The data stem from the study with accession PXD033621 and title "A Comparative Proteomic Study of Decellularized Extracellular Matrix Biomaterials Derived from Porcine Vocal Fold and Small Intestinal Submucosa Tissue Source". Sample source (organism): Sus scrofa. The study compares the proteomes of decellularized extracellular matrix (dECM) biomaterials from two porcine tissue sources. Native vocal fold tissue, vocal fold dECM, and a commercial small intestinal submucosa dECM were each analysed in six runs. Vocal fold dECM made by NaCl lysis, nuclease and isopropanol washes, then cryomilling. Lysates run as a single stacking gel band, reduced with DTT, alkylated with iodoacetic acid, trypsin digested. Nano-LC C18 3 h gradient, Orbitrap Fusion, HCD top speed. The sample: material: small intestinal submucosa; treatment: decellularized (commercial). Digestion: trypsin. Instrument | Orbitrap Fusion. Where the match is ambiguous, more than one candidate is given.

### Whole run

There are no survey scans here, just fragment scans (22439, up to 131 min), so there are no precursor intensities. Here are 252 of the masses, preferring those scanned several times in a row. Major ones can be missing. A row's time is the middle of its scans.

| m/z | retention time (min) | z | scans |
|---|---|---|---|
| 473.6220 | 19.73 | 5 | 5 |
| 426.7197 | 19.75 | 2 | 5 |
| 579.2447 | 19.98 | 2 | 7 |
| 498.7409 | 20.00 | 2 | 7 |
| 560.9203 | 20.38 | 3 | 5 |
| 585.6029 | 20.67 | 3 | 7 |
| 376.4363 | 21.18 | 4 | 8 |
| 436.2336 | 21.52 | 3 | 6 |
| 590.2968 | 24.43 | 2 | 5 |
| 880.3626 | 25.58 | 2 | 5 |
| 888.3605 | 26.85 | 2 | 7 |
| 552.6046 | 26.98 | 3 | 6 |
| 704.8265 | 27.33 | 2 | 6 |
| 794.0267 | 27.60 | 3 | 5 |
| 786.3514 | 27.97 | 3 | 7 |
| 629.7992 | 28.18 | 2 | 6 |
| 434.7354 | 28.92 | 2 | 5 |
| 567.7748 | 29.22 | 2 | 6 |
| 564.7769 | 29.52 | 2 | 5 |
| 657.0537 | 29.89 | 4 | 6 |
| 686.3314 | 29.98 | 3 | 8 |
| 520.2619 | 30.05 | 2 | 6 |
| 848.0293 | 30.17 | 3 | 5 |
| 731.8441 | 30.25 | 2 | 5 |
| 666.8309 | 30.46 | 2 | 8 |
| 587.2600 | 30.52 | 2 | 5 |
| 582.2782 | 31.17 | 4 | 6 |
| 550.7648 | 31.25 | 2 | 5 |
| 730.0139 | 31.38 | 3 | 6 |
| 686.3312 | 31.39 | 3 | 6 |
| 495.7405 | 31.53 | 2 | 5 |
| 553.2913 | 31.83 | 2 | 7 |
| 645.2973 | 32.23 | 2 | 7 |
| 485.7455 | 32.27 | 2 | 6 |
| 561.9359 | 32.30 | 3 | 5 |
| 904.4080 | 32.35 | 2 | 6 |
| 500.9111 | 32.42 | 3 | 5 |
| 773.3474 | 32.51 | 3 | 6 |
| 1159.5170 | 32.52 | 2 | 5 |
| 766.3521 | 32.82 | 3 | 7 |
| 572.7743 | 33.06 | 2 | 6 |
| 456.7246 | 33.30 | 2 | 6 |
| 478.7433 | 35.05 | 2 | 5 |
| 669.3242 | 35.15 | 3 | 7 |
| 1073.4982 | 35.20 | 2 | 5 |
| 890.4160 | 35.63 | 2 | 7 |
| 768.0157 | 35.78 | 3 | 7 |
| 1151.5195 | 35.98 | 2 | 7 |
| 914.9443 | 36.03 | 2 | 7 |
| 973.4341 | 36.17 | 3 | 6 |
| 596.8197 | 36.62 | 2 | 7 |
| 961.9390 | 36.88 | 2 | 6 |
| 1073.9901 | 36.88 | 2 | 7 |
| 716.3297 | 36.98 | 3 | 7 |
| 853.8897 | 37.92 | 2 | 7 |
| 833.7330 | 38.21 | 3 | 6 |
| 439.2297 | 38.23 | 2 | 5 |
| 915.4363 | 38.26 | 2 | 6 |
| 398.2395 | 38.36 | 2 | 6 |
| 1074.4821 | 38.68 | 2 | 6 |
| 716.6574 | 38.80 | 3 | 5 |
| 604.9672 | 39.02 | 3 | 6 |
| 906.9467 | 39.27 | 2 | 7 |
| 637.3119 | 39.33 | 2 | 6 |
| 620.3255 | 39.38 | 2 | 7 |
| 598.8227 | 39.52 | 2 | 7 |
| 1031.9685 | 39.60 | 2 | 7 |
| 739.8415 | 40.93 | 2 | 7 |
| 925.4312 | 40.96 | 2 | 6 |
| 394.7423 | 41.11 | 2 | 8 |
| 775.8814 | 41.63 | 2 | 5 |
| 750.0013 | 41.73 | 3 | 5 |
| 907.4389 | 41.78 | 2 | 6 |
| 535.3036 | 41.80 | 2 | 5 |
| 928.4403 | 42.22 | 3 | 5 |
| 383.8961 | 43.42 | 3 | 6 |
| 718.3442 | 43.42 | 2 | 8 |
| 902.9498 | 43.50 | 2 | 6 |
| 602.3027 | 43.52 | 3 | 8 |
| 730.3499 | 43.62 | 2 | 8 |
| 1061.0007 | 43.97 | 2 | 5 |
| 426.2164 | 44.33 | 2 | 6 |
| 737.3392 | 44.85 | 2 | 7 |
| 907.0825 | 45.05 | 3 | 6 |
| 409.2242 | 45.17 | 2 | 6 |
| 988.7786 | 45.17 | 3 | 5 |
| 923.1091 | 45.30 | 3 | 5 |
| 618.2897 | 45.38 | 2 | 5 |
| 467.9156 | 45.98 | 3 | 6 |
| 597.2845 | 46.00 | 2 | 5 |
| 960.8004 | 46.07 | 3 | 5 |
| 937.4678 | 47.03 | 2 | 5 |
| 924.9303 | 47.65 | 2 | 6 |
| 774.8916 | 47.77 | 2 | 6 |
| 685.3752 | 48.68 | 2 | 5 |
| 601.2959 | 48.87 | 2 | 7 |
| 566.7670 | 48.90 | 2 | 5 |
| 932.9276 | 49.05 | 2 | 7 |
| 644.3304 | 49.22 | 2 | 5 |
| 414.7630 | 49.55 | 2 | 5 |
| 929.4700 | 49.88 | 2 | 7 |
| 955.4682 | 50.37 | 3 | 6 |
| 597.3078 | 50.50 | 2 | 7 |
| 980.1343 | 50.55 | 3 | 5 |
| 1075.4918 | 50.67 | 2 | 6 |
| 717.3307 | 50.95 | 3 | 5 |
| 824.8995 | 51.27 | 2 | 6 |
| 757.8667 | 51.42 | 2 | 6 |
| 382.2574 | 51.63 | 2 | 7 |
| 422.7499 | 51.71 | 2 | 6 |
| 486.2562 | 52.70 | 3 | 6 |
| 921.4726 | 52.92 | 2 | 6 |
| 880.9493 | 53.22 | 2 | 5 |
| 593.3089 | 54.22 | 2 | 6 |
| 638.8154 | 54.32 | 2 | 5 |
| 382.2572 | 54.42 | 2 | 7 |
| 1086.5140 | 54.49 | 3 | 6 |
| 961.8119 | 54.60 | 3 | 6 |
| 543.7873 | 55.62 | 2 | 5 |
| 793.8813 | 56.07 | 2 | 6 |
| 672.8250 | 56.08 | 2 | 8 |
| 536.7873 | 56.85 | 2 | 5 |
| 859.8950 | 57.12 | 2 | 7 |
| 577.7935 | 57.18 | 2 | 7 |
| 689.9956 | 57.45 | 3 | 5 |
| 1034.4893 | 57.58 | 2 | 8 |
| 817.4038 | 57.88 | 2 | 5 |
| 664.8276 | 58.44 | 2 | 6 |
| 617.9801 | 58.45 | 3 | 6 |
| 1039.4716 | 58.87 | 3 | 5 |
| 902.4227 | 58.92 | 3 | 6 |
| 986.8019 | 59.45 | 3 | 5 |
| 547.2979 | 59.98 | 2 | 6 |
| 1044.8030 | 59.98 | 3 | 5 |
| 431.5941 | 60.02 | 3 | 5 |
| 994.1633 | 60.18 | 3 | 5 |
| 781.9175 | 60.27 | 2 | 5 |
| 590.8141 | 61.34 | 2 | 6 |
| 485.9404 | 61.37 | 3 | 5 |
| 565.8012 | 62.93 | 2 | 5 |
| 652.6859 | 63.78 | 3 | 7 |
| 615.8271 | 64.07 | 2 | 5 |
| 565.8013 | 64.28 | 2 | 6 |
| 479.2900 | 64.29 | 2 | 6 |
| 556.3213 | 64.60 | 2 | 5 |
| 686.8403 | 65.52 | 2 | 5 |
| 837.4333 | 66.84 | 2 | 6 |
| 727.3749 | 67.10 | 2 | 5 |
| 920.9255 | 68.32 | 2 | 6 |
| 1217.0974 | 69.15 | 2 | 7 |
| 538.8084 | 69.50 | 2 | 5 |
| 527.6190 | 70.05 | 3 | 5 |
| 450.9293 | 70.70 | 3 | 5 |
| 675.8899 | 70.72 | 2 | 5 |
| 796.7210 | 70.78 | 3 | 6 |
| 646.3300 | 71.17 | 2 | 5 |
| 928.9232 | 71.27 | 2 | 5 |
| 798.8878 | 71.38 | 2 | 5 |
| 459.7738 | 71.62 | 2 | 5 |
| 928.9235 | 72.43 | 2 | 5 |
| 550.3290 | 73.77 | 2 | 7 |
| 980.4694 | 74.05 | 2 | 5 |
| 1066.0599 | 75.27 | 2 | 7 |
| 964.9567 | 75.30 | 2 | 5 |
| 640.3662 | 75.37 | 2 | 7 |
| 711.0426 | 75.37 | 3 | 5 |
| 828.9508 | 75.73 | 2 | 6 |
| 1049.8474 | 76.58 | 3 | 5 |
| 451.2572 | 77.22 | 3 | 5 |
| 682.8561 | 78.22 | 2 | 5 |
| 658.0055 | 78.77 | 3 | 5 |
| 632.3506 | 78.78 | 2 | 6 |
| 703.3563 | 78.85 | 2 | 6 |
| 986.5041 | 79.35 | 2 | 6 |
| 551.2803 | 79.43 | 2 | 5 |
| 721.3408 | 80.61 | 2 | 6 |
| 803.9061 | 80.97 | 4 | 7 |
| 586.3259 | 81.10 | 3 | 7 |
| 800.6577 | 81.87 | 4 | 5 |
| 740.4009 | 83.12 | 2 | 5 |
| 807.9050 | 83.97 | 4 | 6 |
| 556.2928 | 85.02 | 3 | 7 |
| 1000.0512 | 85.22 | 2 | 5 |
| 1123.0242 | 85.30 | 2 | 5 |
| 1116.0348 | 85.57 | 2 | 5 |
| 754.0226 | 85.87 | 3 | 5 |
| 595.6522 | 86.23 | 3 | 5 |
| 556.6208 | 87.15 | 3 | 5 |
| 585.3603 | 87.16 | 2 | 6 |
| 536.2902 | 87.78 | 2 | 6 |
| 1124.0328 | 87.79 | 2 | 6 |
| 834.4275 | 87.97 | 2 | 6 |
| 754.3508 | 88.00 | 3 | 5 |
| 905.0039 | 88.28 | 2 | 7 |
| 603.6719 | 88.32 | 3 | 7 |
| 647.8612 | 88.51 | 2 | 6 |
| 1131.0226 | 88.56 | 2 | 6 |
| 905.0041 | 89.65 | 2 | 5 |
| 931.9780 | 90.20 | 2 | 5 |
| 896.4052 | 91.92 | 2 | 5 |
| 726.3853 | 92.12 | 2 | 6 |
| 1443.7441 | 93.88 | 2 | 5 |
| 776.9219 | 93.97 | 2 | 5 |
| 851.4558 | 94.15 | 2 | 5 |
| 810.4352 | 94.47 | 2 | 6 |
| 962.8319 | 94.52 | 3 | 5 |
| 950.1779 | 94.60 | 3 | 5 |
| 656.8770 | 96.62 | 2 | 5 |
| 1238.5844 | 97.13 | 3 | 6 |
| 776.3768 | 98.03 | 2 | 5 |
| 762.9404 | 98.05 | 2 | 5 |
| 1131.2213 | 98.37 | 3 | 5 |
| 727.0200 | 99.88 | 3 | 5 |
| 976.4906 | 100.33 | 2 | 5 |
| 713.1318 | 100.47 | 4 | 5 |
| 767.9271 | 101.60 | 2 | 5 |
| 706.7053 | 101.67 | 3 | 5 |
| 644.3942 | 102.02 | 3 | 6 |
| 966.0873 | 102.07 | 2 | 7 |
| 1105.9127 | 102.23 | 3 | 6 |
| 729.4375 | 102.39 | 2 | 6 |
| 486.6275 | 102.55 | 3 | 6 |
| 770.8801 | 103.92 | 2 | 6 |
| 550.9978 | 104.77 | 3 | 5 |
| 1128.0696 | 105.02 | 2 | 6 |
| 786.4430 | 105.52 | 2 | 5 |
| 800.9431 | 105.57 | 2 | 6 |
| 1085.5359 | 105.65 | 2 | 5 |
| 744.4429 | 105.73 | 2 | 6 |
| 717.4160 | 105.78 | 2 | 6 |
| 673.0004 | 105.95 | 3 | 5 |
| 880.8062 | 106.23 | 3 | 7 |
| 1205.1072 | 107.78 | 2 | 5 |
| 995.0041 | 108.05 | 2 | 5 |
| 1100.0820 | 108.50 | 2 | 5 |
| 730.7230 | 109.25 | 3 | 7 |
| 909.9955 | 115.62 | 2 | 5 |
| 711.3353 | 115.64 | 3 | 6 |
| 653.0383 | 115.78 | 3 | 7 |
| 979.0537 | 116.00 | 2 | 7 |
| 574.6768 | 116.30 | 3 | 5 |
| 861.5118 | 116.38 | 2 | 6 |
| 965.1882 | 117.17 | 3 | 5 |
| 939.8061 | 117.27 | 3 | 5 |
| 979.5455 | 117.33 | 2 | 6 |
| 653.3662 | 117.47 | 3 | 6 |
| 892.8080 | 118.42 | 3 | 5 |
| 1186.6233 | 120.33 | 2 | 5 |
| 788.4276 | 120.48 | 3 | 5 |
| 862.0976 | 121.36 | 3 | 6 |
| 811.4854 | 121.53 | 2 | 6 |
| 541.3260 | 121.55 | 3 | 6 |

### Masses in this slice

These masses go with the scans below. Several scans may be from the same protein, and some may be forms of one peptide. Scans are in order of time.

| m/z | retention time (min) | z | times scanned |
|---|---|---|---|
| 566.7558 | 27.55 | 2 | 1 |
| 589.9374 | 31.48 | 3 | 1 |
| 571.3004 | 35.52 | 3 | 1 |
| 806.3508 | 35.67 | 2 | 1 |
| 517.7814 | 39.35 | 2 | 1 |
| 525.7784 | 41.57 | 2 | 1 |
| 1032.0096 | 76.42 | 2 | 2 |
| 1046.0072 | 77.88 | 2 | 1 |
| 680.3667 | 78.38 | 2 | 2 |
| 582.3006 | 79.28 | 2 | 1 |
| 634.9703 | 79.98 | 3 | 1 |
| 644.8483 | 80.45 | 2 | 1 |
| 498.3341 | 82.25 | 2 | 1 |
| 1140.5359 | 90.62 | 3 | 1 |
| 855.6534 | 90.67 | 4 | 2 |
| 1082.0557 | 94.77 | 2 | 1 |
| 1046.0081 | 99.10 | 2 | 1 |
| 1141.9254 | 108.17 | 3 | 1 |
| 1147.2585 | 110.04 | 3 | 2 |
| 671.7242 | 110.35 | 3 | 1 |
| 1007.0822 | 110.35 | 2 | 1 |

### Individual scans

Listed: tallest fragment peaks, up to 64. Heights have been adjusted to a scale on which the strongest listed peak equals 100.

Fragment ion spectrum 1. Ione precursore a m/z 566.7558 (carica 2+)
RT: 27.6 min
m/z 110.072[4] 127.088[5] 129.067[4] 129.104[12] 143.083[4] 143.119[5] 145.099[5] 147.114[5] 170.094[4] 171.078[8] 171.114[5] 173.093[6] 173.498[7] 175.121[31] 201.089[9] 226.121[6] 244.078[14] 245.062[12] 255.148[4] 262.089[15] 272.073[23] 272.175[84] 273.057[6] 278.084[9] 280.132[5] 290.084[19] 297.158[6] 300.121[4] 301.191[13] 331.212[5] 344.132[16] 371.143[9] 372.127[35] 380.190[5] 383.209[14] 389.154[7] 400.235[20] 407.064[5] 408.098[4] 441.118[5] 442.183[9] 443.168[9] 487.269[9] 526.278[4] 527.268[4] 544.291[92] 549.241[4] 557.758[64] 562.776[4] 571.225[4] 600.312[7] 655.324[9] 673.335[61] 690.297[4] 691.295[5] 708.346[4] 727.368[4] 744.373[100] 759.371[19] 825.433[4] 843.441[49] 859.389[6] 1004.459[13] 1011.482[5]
Peptide call: QC(+58.01)VAEGSPQR
Confidence in the match: near certain, 98%
Could also be: none in contention
Peak identities:
  143.119 VA-CO internal
  171.114 VA internal
  173.093 AE-CO internal
  175.121 y1
  201.089 AE internal
  226.121 PQ internal
  262.089 a2
  272.073 b2-H2O
  273.057 b2-NH3
  290.084 b2
  371.143 b3-H2O
  372.127 b3-NH3
  383.209 y3-NH3
  389.154 b3
  400.235 y3
  442.183 b4-H2O
  443.168 b4-NH3
  487.269 y4
  526.278 y5-H2O
  527.268 y5-NH3
  544.291 y5
  557.758 parent-H2O²⁺
  571.225 b5-H2O
  655.324 y6-H2O
  673.335 y6
  744.373 y7
  825.433 y8-H2O
  843.441 y8
  1004.459 y9

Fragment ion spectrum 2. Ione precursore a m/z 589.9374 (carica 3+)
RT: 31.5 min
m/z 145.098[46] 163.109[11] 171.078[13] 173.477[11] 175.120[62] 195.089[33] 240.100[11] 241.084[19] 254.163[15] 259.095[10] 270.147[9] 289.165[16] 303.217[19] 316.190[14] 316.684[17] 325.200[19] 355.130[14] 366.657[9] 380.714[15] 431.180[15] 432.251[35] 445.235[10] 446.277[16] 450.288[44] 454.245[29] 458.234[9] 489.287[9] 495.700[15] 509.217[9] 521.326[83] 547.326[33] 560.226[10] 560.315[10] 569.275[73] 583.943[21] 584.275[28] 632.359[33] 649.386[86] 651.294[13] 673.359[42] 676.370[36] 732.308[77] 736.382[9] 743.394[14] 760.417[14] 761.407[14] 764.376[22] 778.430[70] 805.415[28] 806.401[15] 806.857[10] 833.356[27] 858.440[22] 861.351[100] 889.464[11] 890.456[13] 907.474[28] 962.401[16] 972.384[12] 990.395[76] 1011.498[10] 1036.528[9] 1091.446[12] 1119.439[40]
Peptide call: RPAEDM(+31.99)EEEQAFKR
Confidence in the match: very likely, 90%
Could also be: none in contention
Peak identities:
  175.120 y1
  241.084 EE-H2O internal
  254.163 b2
  259.095 EE internal
  303.217 y2
  316.684 y5-NH3²⁺
  325.200 b3
  366.657 b6²⁺
  380.714 y6-H2O²⁺
  431.180 b7²⁺
  445.235 y7-H2O²⁺
  450.288 y3
  454.245 b4
  495.700 b8²⁺
  521.326 y4
  560.226 b9²⁺
  569.275 b5
  583.943 parent-H2O³⁺
  584.275 parent-H2O³⁺ M+1
  632.359 y5-NH3
  649.386 y5
  732.308 b6
  760.417 y6-H2O
  761.407 y6-NH3
  778.430 y6
  833.356 a7
  861.351 b7
  889.464 y7-H2O
  907.474 y7
  962.401 a8
  972.384 b8-H2O
  990.395 b8
  1091.446 a9
  1119.439 b9

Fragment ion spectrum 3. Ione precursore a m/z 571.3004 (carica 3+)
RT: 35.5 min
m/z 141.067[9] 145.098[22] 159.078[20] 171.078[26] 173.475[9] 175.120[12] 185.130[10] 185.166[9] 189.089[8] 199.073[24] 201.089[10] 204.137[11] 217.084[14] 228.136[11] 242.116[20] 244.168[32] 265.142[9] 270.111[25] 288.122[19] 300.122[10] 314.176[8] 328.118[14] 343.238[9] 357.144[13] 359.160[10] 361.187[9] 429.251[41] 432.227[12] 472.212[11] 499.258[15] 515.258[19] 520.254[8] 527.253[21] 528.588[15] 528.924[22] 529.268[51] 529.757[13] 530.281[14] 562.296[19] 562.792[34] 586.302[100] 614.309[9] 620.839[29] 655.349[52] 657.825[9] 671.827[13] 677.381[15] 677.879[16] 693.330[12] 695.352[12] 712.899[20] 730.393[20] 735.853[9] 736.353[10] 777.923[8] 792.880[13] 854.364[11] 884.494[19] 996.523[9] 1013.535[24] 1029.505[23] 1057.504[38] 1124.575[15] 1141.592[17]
Peptide call: ASEALVQETKPEPQGK
Confidence in the match: near certain, 99%
Could also be: none in contention
Peak identities:
  141.067 b2-H2O
  159.078 b2
  204.137 y2
  270.111 b3-H2O
  288.122 b3
  314.176 EAL internal
  359.160 b4
  429.251 y4
  562.296 y10-H2O²⁺
  562.792 y10-NH3²⁺
  620.839 y11²⁺
  655.349 y6
  677.381 y12²⁺
  677.879 y12²⁺ M+1
  712.899 y13²⁺
  884.494 y8
  1013.535 y9
  1124.575 y10-NH3
  1141.592 y10

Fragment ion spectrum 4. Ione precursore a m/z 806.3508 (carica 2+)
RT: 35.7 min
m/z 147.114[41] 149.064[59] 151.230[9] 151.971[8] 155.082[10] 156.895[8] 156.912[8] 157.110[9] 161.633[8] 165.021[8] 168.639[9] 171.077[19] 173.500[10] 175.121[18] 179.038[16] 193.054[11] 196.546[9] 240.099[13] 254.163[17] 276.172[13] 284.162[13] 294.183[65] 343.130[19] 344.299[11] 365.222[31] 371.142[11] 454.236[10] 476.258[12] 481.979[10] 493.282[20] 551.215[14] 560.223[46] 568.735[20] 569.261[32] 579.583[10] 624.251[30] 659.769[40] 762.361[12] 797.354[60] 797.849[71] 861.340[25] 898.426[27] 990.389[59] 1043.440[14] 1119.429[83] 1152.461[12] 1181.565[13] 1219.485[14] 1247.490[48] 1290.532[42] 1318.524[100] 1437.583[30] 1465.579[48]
Against scan 2, the neutral mass is about 156.10 Da lighter. The peaks in common include that scan's b2, b4, b7, b8, b9 and b9²⁺. Moved by the same mass: that scan's y2 to 147.114 (y1 here), y3 to 294.183 (y2 here), y4 to 365.222 (y3 here), y5 to 493.282 (y4 here).
Peptide call: RPAEDM(+31.99)EEEQAFK
Confidence in the match: very likely, 90%
Could also be: none in contention
Peak identities:
  147.114 y1
  254.163 b2
  276.172 y2-H2O
  294.183 y2
  365.222 y3
  454.236 b4
  476.258 y4-NH3
  493.282 y4
  551.215 b9-H2O²⁺
  560.223 b9²⁺
  569.261 b5
  624.251 b10²⁺
  659.769 b11²⁺
  797.354 parent-H2O²⁺
  797.849 parent-NH3²⁺
  861.340 b7
  990.389 b8
  1043.440 y8
  1119.429 b9
  1247.490 b10
  1290.532 a11
  1318.524 b11
  1437.583 y12-H2O
  1465.579 b12

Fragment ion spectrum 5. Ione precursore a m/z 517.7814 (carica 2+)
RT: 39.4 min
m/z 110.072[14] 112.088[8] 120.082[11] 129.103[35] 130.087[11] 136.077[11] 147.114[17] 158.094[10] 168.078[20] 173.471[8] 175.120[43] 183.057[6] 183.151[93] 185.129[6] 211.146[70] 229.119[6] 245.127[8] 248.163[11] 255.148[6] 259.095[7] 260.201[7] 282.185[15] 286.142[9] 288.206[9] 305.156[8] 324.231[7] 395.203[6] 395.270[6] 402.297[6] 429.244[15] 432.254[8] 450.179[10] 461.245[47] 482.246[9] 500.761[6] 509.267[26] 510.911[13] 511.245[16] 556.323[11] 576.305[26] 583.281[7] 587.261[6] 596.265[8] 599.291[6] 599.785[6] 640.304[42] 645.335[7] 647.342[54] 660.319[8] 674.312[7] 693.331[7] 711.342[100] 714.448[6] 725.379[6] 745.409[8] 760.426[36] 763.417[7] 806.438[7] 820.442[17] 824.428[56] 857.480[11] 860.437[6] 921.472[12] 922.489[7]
Peptide call: LPLAGSTM(+15.99)TK
Confidence in the match: near certain, 99%
Could also be: none in contention
Peak identities:
  129.103 y1-H2O
  130.087 y1-NH3
  147.114 y1
  183.151 a2
  185.129 LA internal
  211.146 b2
  248.163 y2
  282.185 PLA internal
  324.231 b3
  395.203 y3
  395.270 b4
  429.244 y9-CH4SO²⁺
  461.245 y9²⁺
  509.267 parent-NH3²⁺
  576.305 y6-CH4SO
  583.281 y5
  640.304 y6
  647.342 y7-CH4SO
  693.331 y7-H2O
  711.342 y7
  760.426 y8-CH4SO
  824.428 y8
  857.480 y9-CH4SO
  921.472 y9

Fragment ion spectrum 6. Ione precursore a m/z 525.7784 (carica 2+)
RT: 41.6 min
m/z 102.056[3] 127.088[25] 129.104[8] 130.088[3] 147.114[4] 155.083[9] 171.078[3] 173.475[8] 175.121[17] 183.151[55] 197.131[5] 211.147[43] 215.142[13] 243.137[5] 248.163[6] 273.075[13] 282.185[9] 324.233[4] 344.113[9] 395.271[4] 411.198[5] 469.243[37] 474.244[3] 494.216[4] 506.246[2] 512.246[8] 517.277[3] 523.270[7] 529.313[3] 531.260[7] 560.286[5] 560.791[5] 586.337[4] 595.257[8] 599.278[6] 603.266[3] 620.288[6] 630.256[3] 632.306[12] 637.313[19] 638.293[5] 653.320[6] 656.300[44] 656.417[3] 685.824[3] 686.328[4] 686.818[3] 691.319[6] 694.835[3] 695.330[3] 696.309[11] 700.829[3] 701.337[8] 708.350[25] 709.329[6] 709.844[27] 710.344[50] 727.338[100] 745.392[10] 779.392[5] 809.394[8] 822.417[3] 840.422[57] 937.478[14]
Relative to scan 5, the neutral mass is about 15.99 Da heavier. Shared peaks include that scan's b2, b3, b4, y1 and y2. Shifted by that mass: scan 5's y3 to 411.198, y5 to 599.278, y6 to 656.300, y7 to 727.338, y8 to 840.422.
Peptide call: LPLAGSTM(+31.99)TK
Confidence in the match: very likely, 90%
Could also be: none in contention
Peak identities:
  129.104 y1-H2O
  130.088 y1-NH3
  147.114 y1
  183.151 a2
  211.147 b2
  248.163 y2
  282.185 PLA internal
  324.233 b3
  395.271 b4
  411.198 y3
  469.243 y9²⁺
  512.246 y4
  517.277 parent-NH3²⁺
  599.278 y5
  638.293 y6-H2O
  656.300 y6
  709.329 y7-H2O
  727.338 y7
  822.417 y8-H2O
  840.422 y8
  937.478 y9

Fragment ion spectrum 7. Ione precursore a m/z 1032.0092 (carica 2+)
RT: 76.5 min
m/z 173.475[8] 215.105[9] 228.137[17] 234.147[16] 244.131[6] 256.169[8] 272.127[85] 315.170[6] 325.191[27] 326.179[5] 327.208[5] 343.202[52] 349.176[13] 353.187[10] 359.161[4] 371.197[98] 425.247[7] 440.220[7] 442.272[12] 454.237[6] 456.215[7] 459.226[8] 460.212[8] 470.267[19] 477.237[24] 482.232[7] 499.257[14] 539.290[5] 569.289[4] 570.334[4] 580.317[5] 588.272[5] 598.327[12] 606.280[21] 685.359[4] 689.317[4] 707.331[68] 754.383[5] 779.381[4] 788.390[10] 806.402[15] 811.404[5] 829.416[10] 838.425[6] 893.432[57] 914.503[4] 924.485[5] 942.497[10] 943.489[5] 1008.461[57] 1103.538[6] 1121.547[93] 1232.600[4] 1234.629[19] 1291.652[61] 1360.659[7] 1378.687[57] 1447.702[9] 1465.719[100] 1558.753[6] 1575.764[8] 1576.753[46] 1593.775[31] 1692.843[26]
Peptide call: VDGVVQSSGILDSVTEQDSK
Confidence in the match: near certain, 99%
Could also be: none in contention
Peak identities:
  215.105 b2
  228.137 VQ internal
  234.147 y2
  244.131 a3
  256.169 GVV internal
  272.127 b3
  315.170 VQS internal
  327.208 VVQ internal
  343.202 a4
  349.176 y3
  353.187 b4-H2O
  359.161 TEQ internal
  371.197 b4
  442.272 a5
  459.226 y4-H2O
  460.212 y4-NH3
  470.267 b5
  477.237 y4
  570.334 a6
  580.317 b6-H2O
  588.272 y5-H2O
  598.327 b6
  606.280 y5
  685.359 b7
  689.317 y6-H2O
  707.331 y6
  754.383 b8-H2O
  788.390 y7-H2O
  806.402 y7
  811.404 b9-H2O
  829.416 b9
  893.432 y8
  914.503 a10
  924.485 b10-H2O
  942.497 b10
  1008.461 y9
  1103.538 y10-H2O
  1121.547 y10
  1234.629 y11
  1291.652 y12
  1378.687 y13
  1447.702 y14-H2O
  1465.719 y14
  1575.764 y15-H2O
  1576.753 y15-NH3
  1593.775 y15
  1692.843 y16

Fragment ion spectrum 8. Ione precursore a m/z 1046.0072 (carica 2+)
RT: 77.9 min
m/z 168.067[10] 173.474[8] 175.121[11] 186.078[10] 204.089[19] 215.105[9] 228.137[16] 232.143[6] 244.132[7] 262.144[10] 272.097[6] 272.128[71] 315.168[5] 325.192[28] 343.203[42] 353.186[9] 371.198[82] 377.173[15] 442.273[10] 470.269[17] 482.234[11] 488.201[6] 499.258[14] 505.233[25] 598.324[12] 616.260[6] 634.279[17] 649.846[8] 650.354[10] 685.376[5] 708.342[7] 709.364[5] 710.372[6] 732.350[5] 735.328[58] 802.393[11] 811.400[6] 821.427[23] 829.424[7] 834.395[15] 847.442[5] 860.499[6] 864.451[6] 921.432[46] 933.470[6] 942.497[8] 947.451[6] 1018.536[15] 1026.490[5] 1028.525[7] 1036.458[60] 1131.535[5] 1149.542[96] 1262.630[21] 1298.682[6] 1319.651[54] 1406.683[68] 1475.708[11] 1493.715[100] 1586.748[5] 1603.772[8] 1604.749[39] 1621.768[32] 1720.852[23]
Against scan 7, this peptide measures about 28.00 Da heavier. Shared peaks include scan 7's b2, b3, b4, b5, b6, b9 and b10. Moved by the same mass: scan 7's y2 to 262.144, y3 to 377.173, y4 to 505.233, y5 to 634.279, y6 to 735.328.
Peptide call: VDGVVQSSGILDSVTEQDS(+27.99)K
Confidence in the match: very likely, 90%
Could also be: none in contention
Peak identities:
  215.105 b2
  228.137 VQ internal
  244.132 a3
  262.144 y2
  272.128 b3
  315.168 VQS internal
  343.203 a4
  353.186 b4-H2O
  371.198 b4
  377.173 y3
  442.273 a5
  470.269 b5
  488.201 y4-NH3
  505.233 y4
  598.324 b6
  616.260 y5-H2O
  634.279 y5
  735.328 y6
  802.393 y15-H2O²⁺
  811.400 b9-H2O
  829.424 b9
  834.395 y7
  921.432 y8
  942.497 b10
  1036.458 y9
  1131.535 y10-H2O
  1149.542 y10
  1262.630 y11
  1319.651 y12
  1406.683 y13
  1475.708 y14-H2O
  1493.715 y14
  1603.772 y15-H2O
  1604.749 y15-NH3
  1621.768 y15
  1720.852 y16

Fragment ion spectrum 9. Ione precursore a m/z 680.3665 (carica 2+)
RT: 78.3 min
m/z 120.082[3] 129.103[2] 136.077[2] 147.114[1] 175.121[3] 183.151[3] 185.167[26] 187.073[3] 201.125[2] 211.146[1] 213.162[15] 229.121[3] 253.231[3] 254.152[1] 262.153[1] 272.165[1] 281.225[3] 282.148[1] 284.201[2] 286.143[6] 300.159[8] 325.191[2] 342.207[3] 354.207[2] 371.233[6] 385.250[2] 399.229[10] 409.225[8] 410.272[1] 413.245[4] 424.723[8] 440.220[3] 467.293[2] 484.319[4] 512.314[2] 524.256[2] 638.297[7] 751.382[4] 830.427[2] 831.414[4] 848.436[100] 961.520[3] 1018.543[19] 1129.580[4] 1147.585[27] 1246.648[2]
Peptide call: IVEGLPINDFSR
Confidence in the match: near certain, 99%
Could also be: none in contention
Peak identities:
  120.082 imm. F
  175.121 y1
  183.151 LP-CO internal
  185.167 a2
  187.073 EG internal
  201.125 VE-CO internal
  211.146 LP internal
  213.162 b2
  229.121 VE internal
  262.153 y2
  282.148 EGL-H2O internal
  286.143 VEG internal
  300.159 EGL internal
  325.191 PIN internal
  342.207 b3
  371.233 a4
  399.229 b4
  409.225 y3
  424.723 y7²⁺
  440.220 PIND internal
  484.319 a5
  512.314 b5
  524.256 y4
  638.297 y5
  751.382 y6
  830.427 y7-H2O
  831.414 y7-NH3
  848.436 y7
  961.520 y8
  1018.543 y9
  1129.580 y10-H2O
  1147.585 y10
  1246.648 y11

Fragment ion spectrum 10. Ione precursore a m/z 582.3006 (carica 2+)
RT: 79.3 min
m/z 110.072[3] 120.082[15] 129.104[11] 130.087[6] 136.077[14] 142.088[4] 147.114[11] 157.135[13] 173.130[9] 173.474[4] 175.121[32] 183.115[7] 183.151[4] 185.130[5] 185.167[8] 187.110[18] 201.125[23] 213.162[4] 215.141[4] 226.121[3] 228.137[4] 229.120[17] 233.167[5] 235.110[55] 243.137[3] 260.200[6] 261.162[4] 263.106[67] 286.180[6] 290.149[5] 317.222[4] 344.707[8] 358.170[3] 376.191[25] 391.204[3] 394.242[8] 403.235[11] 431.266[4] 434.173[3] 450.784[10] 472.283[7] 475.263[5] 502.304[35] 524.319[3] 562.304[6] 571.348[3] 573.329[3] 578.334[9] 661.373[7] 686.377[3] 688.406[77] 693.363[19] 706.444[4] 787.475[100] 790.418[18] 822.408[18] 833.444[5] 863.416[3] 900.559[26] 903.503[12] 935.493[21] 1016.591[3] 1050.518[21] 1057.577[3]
Peptide call: IDLEDFNGIK
Confidence in the match: near certain, 99%
Could also be: none in contention
Peak identities:
  120.082 imm. F
  129.104 y1-H2O
  130.087 y1-NH3
  147.114 y1
  201.125 a2
  229.120 b2
  260.200 y2
  317.222 y3
  431.266 y4
  434.173 DFNG internal
  578.334 y5
  693.363 y6
  822.408 y7
  935.493 y8
  1050.518 y9

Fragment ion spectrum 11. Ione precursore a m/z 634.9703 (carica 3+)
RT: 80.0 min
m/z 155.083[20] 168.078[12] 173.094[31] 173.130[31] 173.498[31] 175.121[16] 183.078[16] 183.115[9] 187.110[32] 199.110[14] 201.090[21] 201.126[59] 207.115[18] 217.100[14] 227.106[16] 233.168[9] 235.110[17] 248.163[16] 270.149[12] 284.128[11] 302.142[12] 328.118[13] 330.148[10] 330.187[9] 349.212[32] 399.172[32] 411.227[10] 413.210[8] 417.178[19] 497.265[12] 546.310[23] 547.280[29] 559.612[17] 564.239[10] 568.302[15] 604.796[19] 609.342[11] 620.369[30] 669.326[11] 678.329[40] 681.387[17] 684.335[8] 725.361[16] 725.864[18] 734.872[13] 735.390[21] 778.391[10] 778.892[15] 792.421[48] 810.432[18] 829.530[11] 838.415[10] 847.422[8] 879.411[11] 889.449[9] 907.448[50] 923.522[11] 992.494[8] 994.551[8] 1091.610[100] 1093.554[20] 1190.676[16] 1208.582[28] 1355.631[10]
Peptide call: EAFSLFDK(+58.01)DGDGTITTK
Confidence in the match: likely, 75%
Could also be: other (long shot, 25%)
Peak identities:
  173.094 a2
  173.130 SL-CO internal
  183.078 b2-H2O
  183.115 SL-H2O internal
  201.090 b2
  201.126 SL internal
  207.115 FS-CO internal
  217.100 FS-H2O internal
  235.110 FS internal
  248.163 y2
  330.148 b3-H2O
  349.212 y3
  417.178 b4-H2O
  547.280 y10²⁺
  564.239 FDK(+58.01)D internal
  604.796 y11²⁺
  620.369 y6
  669.326 y12-H2O²⁺
  678.329 y12²⁺
  725.864 y13-H2O²⁺
  734.872 y13²⁺
  735.390 y7
  778.391 y14²⁺
  778.892 y14²⁺ M+1
  792.421 y8
  907.448 y9
  1093.554 y10
  1208.582 y11

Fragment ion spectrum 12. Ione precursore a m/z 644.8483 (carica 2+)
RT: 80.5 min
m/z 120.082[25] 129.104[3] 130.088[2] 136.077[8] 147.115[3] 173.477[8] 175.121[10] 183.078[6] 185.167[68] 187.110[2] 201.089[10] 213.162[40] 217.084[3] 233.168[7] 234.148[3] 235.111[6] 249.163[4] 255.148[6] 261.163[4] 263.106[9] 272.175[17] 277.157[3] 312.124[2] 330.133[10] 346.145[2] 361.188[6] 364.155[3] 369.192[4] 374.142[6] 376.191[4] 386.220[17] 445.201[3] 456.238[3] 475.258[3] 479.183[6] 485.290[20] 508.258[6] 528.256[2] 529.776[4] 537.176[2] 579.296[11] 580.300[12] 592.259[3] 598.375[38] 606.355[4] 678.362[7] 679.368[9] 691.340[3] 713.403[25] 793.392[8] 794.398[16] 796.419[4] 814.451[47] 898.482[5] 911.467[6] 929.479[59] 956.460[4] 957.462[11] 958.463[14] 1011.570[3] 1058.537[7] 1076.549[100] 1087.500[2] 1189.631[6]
Peptide call: VLFDTDLVNPR
Confidence in the match: near certain, 99%
Could also be: none in contention
Peak identities:
  120.082 imm. F
  175.121 y1
  185.167 a2
  213.162 b2
  217.084 DT internal
  233.168 LF-CO internal
  235.111 FD-CO internal
  255.148 y2-NH3
  261.163 LF internal
  263.106 FD internal
  272.175 y2
  346.145 FDT-H2O internal
  364.155 FDT internal
  369.192 y3-NH3
  376.191 LFD internal
  386.220 y3
  445.201 DTDL internal
  456.238 y8-H2O²⁺
  475.258 b4
  479.183 FDTD internal
  485.290 y4
  529.776 y9-H2O²⁺
  598.375 y5
  691.340 b6
  713.403 y6
  814.451 y7
  911.467 y8-H2O
  929.479 y8
  1058.537 y9-H2O
  1076.549 y9
  1189.631 y10

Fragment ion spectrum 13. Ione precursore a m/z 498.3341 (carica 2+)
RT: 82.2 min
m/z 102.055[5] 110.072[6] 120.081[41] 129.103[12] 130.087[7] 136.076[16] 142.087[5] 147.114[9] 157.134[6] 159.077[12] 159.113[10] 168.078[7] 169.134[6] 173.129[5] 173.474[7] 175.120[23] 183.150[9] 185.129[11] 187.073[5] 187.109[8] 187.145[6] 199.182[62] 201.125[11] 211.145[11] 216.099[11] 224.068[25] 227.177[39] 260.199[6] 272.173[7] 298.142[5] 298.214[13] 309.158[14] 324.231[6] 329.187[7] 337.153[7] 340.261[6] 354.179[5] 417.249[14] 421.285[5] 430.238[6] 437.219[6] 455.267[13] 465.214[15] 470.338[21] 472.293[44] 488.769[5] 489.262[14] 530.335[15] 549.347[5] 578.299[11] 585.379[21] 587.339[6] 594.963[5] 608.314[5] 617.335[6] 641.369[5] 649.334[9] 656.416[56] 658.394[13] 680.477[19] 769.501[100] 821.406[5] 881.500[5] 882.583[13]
Peptide call: ILLALPTVR
Confidence in the match: near certain, 99%
Could also be: none in contention
Peak identities:
  157.134 LA-CO internal
  173.129 TV-CO internal
  175.120 y1
  183.150 LP-CO internal
  185.129 LA internal
  199.182 a2
  201.125 TV internal
  211.145 LP internal
  227.177 b2
  298.214 LLA internal
  340.261 b3
  455.267 y4-NH3
  472.293 y4
  585.379 y5
  656.416 y6
  769.501 y7
  882.583 y8

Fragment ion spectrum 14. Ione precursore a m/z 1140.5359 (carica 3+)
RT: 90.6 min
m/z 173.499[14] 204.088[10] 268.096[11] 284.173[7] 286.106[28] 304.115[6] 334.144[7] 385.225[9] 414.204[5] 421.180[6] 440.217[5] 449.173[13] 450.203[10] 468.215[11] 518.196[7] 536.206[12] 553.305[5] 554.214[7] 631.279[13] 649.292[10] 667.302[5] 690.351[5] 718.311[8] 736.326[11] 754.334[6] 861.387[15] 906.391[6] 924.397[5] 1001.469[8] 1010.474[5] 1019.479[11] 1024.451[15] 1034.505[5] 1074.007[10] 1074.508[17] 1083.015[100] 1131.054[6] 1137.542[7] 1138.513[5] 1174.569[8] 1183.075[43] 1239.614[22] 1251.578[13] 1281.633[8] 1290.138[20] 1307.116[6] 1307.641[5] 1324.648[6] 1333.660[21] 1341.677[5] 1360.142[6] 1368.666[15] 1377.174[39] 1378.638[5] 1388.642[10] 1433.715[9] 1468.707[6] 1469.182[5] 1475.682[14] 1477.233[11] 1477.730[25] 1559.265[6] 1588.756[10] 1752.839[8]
Peptide call: DSTYSLSSTLSLPTSQYLSHNLYSC(+58.01)EVTHK
Confidence in the match: near certain, 99%
Could also be: none in contention
Peak identities:
  284.173 y2
  286.106 b3-H2O
  304.115 b3
  385.225 y3
  414.204 PTSQ internal
  449.173 b4-H2O
  536.206 b5-H2O
  554.214 b5
  649.292 b6-H2O
  667.302 b6
  690.351 PTSQYL internal
  736.326 b7-H2O
  754.334 b7
  861.387 y7
  924.397 b9-H2O
  1024.451 y8
  1074.007 y18-H2O²⁺
  1074.508 y18-NH3²⁺
  1083.015 y18²⁺
  1131.054 y19-NH3²⁺
  1137.542 y9
  1174.569 y20-NH3²⁺
  1183.075 y20²⁺
  1239.614 y21²⁺
  1251.578 y10
  1281.633 y22-NH3²⁺
  1290.138 y22²⁺
  1324.648 y23-H2O²⁺
  1333.660 y23²⁺
  1368.666 y24-NH3²⁺
  1377.174 y24²⁺
  1388.642 y11
  1433.715 y25²⁺
  1468.707 y26-NH3²⁺
  1475.682 y12
  1477.233 y26²⁺
  1477.730 y26²⁺ M+1
  1588.756 y13

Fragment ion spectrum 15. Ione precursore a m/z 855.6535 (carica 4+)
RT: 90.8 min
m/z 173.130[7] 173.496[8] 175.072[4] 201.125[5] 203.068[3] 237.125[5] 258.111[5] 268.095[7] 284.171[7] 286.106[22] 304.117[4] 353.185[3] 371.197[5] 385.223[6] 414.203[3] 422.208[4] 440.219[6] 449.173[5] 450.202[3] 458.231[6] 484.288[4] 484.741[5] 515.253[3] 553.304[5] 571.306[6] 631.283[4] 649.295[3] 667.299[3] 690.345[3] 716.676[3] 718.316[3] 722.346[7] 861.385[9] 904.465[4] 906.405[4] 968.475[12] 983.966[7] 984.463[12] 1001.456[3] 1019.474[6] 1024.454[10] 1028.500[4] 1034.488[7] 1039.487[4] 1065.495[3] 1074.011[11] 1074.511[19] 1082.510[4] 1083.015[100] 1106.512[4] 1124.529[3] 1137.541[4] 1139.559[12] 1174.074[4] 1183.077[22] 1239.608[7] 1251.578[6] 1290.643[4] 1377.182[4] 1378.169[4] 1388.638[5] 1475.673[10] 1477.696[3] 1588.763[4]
Same neutral mass as scan 14, in a different charge state and at about the same time. Recurring here: that scan's y10, y11, y12, y13, y18²⁺, y20²⁺, y21²⁺ and y24²⁺.
Peptide call: DSTYSLSSTLSLPTSQYLSHNLYSC(+58.01)EVTHK
Confidence in the match: near certain, 99%
Could also be: none in contention
Peak identities:
  173.130 SL-CO internal
  175.072 a2
  201.125 SL internal
  203.068 b2
  284.171 y2
  286.106 b3-H2O
  304.117 b3
  385.223 y3
  414.203 PTSQ internal
  449.173 b4-H2O
  484.288 y4
  649.295 b6-H2O
  667.299 b6
  722.346 y18³⁺
  861.385 y7
  983.966 y16²⁺
  984.463 y16²⁺ M+1
  1024.454 y8
  1034.488 y17²⁺
  1074.011 y18-H2O²⁺
  1074.511 y18-NH3²⁺
  1083.015 y18²⁺
  1124.529 b11-H2O
  1137.541 y9
  1139.559 y19²⁺
  1174.074 y20-H2O²⁺
  1183.077 y20²⁺
  1239.608 y21²⁺
  1251.578 y10
  1377.182 y24²⁺
  1388.638 y11
  1475.673 y12
  1588.763 y13

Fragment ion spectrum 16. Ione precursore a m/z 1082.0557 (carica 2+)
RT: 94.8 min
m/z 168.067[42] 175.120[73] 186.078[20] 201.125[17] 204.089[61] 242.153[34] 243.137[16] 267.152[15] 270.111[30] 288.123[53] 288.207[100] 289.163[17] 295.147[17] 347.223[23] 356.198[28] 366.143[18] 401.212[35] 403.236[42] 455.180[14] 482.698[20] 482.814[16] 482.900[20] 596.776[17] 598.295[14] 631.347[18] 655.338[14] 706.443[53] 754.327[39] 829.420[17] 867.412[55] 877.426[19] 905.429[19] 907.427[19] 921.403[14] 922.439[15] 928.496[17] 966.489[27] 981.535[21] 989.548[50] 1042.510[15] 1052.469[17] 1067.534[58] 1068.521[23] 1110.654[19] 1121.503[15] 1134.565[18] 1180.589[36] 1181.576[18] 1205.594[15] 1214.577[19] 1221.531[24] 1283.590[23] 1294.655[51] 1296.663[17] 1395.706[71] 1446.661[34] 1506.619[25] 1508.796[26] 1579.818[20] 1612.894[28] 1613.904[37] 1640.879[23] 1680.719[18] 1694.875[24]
Peptide call: LQNLDALTNLTVLSM(+31.99)QSNR
Confidence in the match: very likely, 85%
Could also be: other (long shot, 15%)
Peak identities:
  175.120 y1
  242.153 b2
  289.163 y2
  356.198 b3
  655.338 b6
  754.327 y6
  867.412 y7
  966.489 b9-NH3
  1067.534 y9
  1180.589 y10
  1294.655 y11
  1395.706 y12
  1508.796 y13
  1579.818 y14
  1694.875 y15

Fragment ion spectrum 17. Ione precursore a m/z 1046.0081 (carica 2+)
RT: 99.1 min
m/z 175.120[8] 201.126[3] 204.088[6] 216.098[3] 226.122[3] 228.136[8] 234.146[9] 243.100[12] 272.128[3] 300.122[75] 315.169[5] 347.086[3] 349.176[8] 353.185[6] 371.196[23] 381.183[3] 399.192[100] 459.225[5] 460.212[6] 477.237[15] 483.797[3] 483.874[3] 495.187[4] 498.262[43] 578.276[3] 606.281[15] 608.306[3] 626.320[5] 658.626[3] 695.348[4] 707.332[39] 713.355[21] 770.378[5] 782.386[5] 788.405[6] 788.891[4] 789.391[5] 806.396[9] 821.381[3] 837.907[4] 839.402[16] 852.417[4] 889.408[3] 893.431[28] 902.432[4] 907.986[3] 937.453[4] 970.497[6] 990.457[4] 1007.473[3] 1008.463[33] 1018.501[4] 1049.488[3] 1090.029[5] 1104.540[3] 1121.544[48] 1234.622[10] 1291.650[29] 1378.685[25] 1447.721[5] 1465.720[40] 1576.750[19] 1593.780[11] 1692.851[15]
Compared with scan 7, this peptide measures about 28.00 Da heavier. The peaks in common include that scan's y9, y10, y11, y12, y13, y14, y15 and y16. Shifted by that mass: that scan's b2 to 243.100, b3 to 300.122, b4 to 399.192, b5 to 498.262, b6 to 626.320.
Peptide call: (+27.99)-VDGVVQSSGILDSVTEQDSK
Confidence in the match: very likely, 85%
Could also be: other (long shot, 15%)
Peak identities:
  201.126 VT internal
  228.136 VQ internal
  234.146 y2
  243.100 b2
  272.128 a3
  300.122 b3
  315.169 VQS internal
  349.176 y3
  371.196 a4
  381.183 b4-H2O
  399.192 b4
  459.225 y4-H2O
  460.212 y4-NH3
  477.237 y4
  498.262 b5
  606.281 y5
  608.306 b6-H2O
  626.320 b6
  695.348 b7-H2O
  707.332 y6
  713.355 b7
  806.396 y7
  839.402 b9-H2O
  893.431 y8
  970.497 b10
  990.457 y9-H2O
  1008.463 y9
  1121.544 y10
  1234.622 y11
  1291.650 y12
  1378.685 y13
  1447.721 y14-H2O
  1465.720 y14
  1576.750 y15-NH3
  1593.780 y15
  1692.851 y16

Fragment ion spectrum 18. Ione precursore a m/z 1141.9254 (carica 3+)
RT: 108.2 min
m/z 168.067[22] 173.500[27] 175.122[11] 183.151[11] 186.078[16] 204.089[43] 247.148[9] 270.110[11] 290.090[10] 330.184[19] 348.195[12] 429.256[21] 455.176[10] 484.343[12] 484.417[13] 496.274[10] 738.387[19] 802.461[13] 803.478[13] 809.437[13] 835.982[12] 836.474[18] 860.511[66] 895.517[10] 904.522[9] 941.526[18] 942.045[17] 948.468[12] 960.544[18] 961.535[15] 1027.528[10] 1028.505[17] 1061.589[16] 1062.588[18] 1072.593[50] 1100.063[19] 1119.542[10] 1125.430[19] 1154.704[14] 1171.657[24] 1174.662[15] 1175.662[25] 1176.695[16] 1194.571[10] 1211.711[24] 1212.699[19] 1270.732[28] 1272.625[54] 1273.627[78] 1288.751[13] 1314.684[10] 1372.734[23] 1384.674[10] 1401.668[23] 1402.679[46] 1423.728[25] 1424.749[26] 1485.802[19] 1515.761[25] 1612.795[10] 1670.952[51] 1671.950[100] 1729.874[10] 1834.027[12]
Peptide call: ALQDPNVAAFM(+15.99)VEPIQGEAGVVVPDPGYLVGVR
Confidence in the match: very likely, 90%
Could also be: none in contention
Peak identities:
  175.122 y1
  270.110 DPG internal
  738.387 b7
  809.437 b8
  860.511 y8
  1027.528 b10
  1072.593 y10
  1171.657 y11
  1270.732 y12
  1273.627 b12
  1384.674 b13-H2O
  1402.679 b13
  1612.795 b15

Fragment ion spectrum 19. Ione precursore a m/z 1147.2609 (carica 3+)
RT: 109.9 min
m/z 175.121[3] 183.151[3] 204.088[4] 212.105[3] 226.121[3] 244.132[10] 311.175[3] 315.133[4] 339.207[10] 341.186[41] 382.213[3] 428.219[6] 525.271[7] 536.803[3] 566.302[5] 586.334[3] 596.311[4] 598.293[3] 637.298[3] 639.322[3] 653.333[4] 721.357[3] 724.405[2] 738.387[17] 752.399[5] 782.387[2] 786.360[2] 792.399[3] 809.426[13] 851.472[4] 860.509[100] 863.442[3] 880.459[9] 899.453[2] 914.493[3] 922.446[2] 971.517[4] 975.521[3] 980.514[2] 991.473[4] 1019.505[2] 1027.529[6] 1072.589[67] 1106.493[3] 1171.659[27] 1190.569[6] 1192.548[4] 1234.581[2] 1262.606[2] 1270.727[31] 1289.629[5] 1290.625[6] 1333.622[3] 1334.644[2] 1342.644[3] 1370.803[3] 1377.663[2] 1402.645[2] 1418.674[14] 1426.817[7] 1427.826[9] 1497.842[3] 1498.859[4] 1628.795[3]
Relative to scan 18, this peptide measures about 16.01 Da heavier. Shared peaks include scan 18's b7, b8, b10, y1, y8, y10, y11 and y12. Moved by the same mass: scan 18's b12 to 1289.629, b13 to 1418.674, b15 to 1628.795.
Peptide call: ALQDPNVAAFM(+31.99)VEPIQGEAGVVVPDPGYLVGVR
Confidence in the match: very likely, 90%
Could also be: none in contention
Peak identities:
  175.121 y1
  212.105 PN internal
  311.175 PNV internal
  315.133 QGE internal
  339.207 PIQ internal
  382.213 PNVA internal
  428.219 b4
  525.271 b5
  536.803 y10²⁺
  586.334 y11²⁺
  596.311 PIQGEA internal
  639.322 b6
  721.357 b7-NH3
  738.387 b7
  792.399 b8-NH3
  809.426 b8
  860.509 y8
  863.442 b9-NH3
  880.459 b9
  1027.529 b10
  1072.589 y10
  1171.659 y11
  1190.569 b11
  1270.727 y12
  1289.629 b12
  1290.625 b12 M+1
  1418.674 b13
  1426.817 y14
  1427.826 y14 M+1
  1497.842 y15
  1628.795 b15

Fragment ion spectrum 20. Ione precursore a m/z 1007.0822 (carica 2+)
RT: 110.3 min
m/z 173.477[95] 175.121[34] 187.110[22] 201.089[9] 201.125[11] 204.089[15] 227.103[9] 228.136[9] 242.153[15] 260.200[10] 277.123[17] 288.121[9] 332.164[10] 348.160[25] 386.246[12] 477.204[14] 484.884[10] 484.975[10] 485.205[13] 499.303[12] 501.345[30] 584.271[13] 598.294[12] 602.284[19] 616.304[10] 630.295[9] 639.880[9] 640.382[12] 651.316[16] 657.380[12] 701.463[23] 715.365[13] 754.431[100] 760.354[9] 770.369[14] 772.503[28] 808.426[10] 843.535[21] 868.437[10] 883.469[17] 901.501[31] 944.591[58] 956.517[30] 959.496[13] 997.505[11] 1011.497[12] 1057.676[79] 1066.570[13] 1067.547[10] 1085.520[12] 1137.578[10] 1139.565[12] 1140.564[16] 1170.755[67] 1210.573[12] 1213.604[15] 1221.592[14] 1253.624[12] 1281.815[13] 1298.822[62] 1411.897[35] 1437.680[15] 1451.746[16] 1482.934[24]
Peptide call: VSQSEALQILTAASILQIK
Confidence in the match: near certain, 99%
Could also be: none in contention
Peak identities:
  187.110 b2
  260.200 y2
  288.121 SEA internal
  501.345 y4
  584.271 b6-H2O
  602.284 b6
  701.463 y6
  715.365 b7
  772.503 y7
  843.535 y8
  944.591 y9
  956.517 b9
  1057.676 y10
  1170.755 y11
  1298.822 y12
  1411.897 y13
  1482.934 y14

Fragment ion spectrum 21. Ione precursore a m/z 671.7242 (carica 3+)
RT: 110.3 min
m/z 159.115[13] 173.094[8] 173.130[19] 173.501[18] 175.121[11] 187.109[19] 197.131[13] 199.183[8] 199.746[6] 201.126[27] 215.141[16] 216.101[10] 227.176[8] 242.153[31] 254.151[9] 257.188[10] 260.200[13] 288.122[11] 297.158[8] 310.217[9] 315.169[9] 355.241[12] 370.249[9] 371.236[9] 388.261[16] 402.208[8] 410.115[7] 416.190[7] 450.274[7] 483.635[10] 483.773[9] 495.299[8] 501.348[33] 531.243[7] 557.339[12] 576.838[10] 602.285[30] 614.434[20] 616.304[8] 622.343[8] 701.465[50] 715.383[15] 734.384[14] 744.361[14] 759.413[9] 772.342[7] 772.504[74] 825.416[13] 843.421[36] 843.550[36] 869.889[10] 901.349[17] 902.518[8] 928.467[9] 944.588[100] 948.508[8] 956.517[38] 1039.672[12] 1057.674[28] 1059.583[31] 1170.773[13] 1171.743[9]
Same neutral mass as scan 20, in a different charge state and at about the same time. Recurring here: that scan's y2, y4, y6, y7, y8, y9, y10 and y11.
Peptide call: VSQSEALQILTAASILQIK
Confidence in the match: near certain, 99%
Could also be: none in contention
Peak identities:
  159.115 a2
  173.094 TA internal
  173.130 SI-CO internal
  187.109 b2
  197.131 LT-H2O internal
  199.183 IL-CO internal
  201.126 SI internal
  215.141 LT internal
  216.101 SQ internal
  227.176 IL internal
  242.153 LQ internal
  260.200 y2
  288.122 SEA internal
  297.158 b3-H2O
  315.169 b3
  355.241 LQI internal
  370.249 y3-H2O
  371.236 y3-NH3
  388.261 y3
  402.208 b4
  501.348 y4
  531.243 b5
  602.285 b6
  614.434 y5
  701.465 y6
  772.504 y7
  825.416 b8-H2O
  843.421 b8
  843.550 y8
  944.588 y9
  956.517 b9
  1039.672 y10-H2O
  1057.674 y10
  1170.773 y11

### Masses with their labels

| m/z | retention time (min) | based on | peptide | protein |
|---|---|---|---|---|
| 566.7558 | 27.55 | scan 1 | QC(+58.01)VAEGSPQR | Nidogen-1 (A0A8D1T8J4) |
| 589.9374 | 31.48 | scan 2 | RPAEDM(+31.99)EEEQAFKR | Heterogeneous nuclear ribonucleoprotein K (A0A480JKU9) |
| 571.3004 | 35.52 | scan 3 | ASEALVQETKPEPQGK | A kinase-anchoring proteins AKAP-5 and AKAP-12 calmodulin (CaM)-binding domain-containing protein (A0A4X1VRB0) |
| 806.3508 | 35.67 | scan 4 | RPAEDM(+31.99)EEEQAFK | Heterogeneous nuclear ribonucleoprotein K (A0A480JKU9) |
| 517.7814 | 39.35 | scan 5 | LPLAGSTM(+15.99)TK | Nidogen-1 (A0A8D1T8J4) |
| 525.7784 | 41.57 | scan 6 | LPLAGSTM(+31.99)TK | Nidogen-1 (A0A8D1T8J4) |
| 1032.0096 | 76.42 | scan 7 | VDGVVQSSGILDSVTEQDSK | Ig-like domain-containing protein (A0A4X1W4H6) |
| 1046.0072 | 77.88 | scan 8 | VDGVVQSSGILDSVTEQDS(+27.99)K | Ig-like domain-containing protein (A0A4X1W4H6) |
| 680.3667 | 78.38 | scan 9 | IVEGLPINDFSR | MDH1 |
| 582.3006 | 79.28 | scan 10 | IDLEDFNGIK | FGL2 |
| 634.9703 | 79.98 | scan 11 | EAFSLFDK(+58.01)DGDGTITTK (uncertain) | CALM3, if the peptide is right |
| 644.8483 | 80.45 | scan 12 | VLFDTDLVNPR | Nidogen-1 (A0A8D1T8J4) |
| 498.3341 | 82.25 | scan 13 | ILLALPTVR | Protein phosphatase 1 regulatory subunit 7 (A0A8D1WKB8) |
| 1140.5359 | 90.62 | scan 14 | DSTYSLSSTLSLPTSQYLSHNLYSC(+58.01)EVTHK | Ig-like domain-containing protein (A0A4X1W4H6) |
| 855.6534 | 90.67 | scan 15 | DSTYSLSSTLSLPTSQYLSHNLYSC(+58.01)EVTHK | Ig-like domain-containing protein (A0A4X1W4H6) |
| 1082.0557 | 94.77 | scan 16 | LQNLDALTNLTVLSM(+31.99)QSNR | Protein phosphatase 1 regulatory subunit 7 (A0A8D1WKB8) |
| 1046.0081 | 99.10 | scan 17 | (+27.99)-VDGVVQSSGILDSVTEQDSK | Ig-like domain-containing protein (A0A4X1W4H6) |
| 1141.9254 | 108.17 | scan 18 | ALQDPNVAAFM(+15.99)VEPIQGEAGVVVPDPGYLVGVR | Ornithine aminotransferase, mitochondrial (A0A8D1BFG3) |
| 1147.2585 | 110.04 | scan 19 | ALQDPNVAAFM(+31.99)VEPIQGEAGVVVPDPGYLVGVR | Ornithine aminotransferase, mitochondrial (A0A8D1BFG3) |
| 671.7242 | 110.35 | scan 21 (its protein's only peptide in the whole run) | VSQSEALQILTAASILQIK | ZBTB20 (rests on one peptide) |
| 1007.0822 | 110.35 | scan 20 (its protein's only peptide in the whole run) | VSQSEALQILTAASILQIK | ZBTB20 (rests on one peptide) |

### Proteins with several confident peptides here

- Scans 1, 5, 6 and 12: 3 peptides of Nidogen-1 (A0A8D1T8J4). These scans cover residues 421-430, 926-935 and 1026-1036 of its 1178 residues.
- Scans 2 and 4: 2 peptides of Heterogeneous nuclear ribonucleoprotein K (A0A480JKU9). These scans cover residues 22-35 of its 440 residues.
- Scans 7, 8, 14, 15 and 17: 2 peptides of Ig-like domain-containing protein (A0A4X1W4H6). These scans cover residues 173-222 of its 239 residues.
- Scans 13 and 16: 2 peptides of Protein phosphatase 1 regulatory subunit 7 (A0A8D1WKB8). These scans cover residues 221-239 and 341-349 of its 358 residues.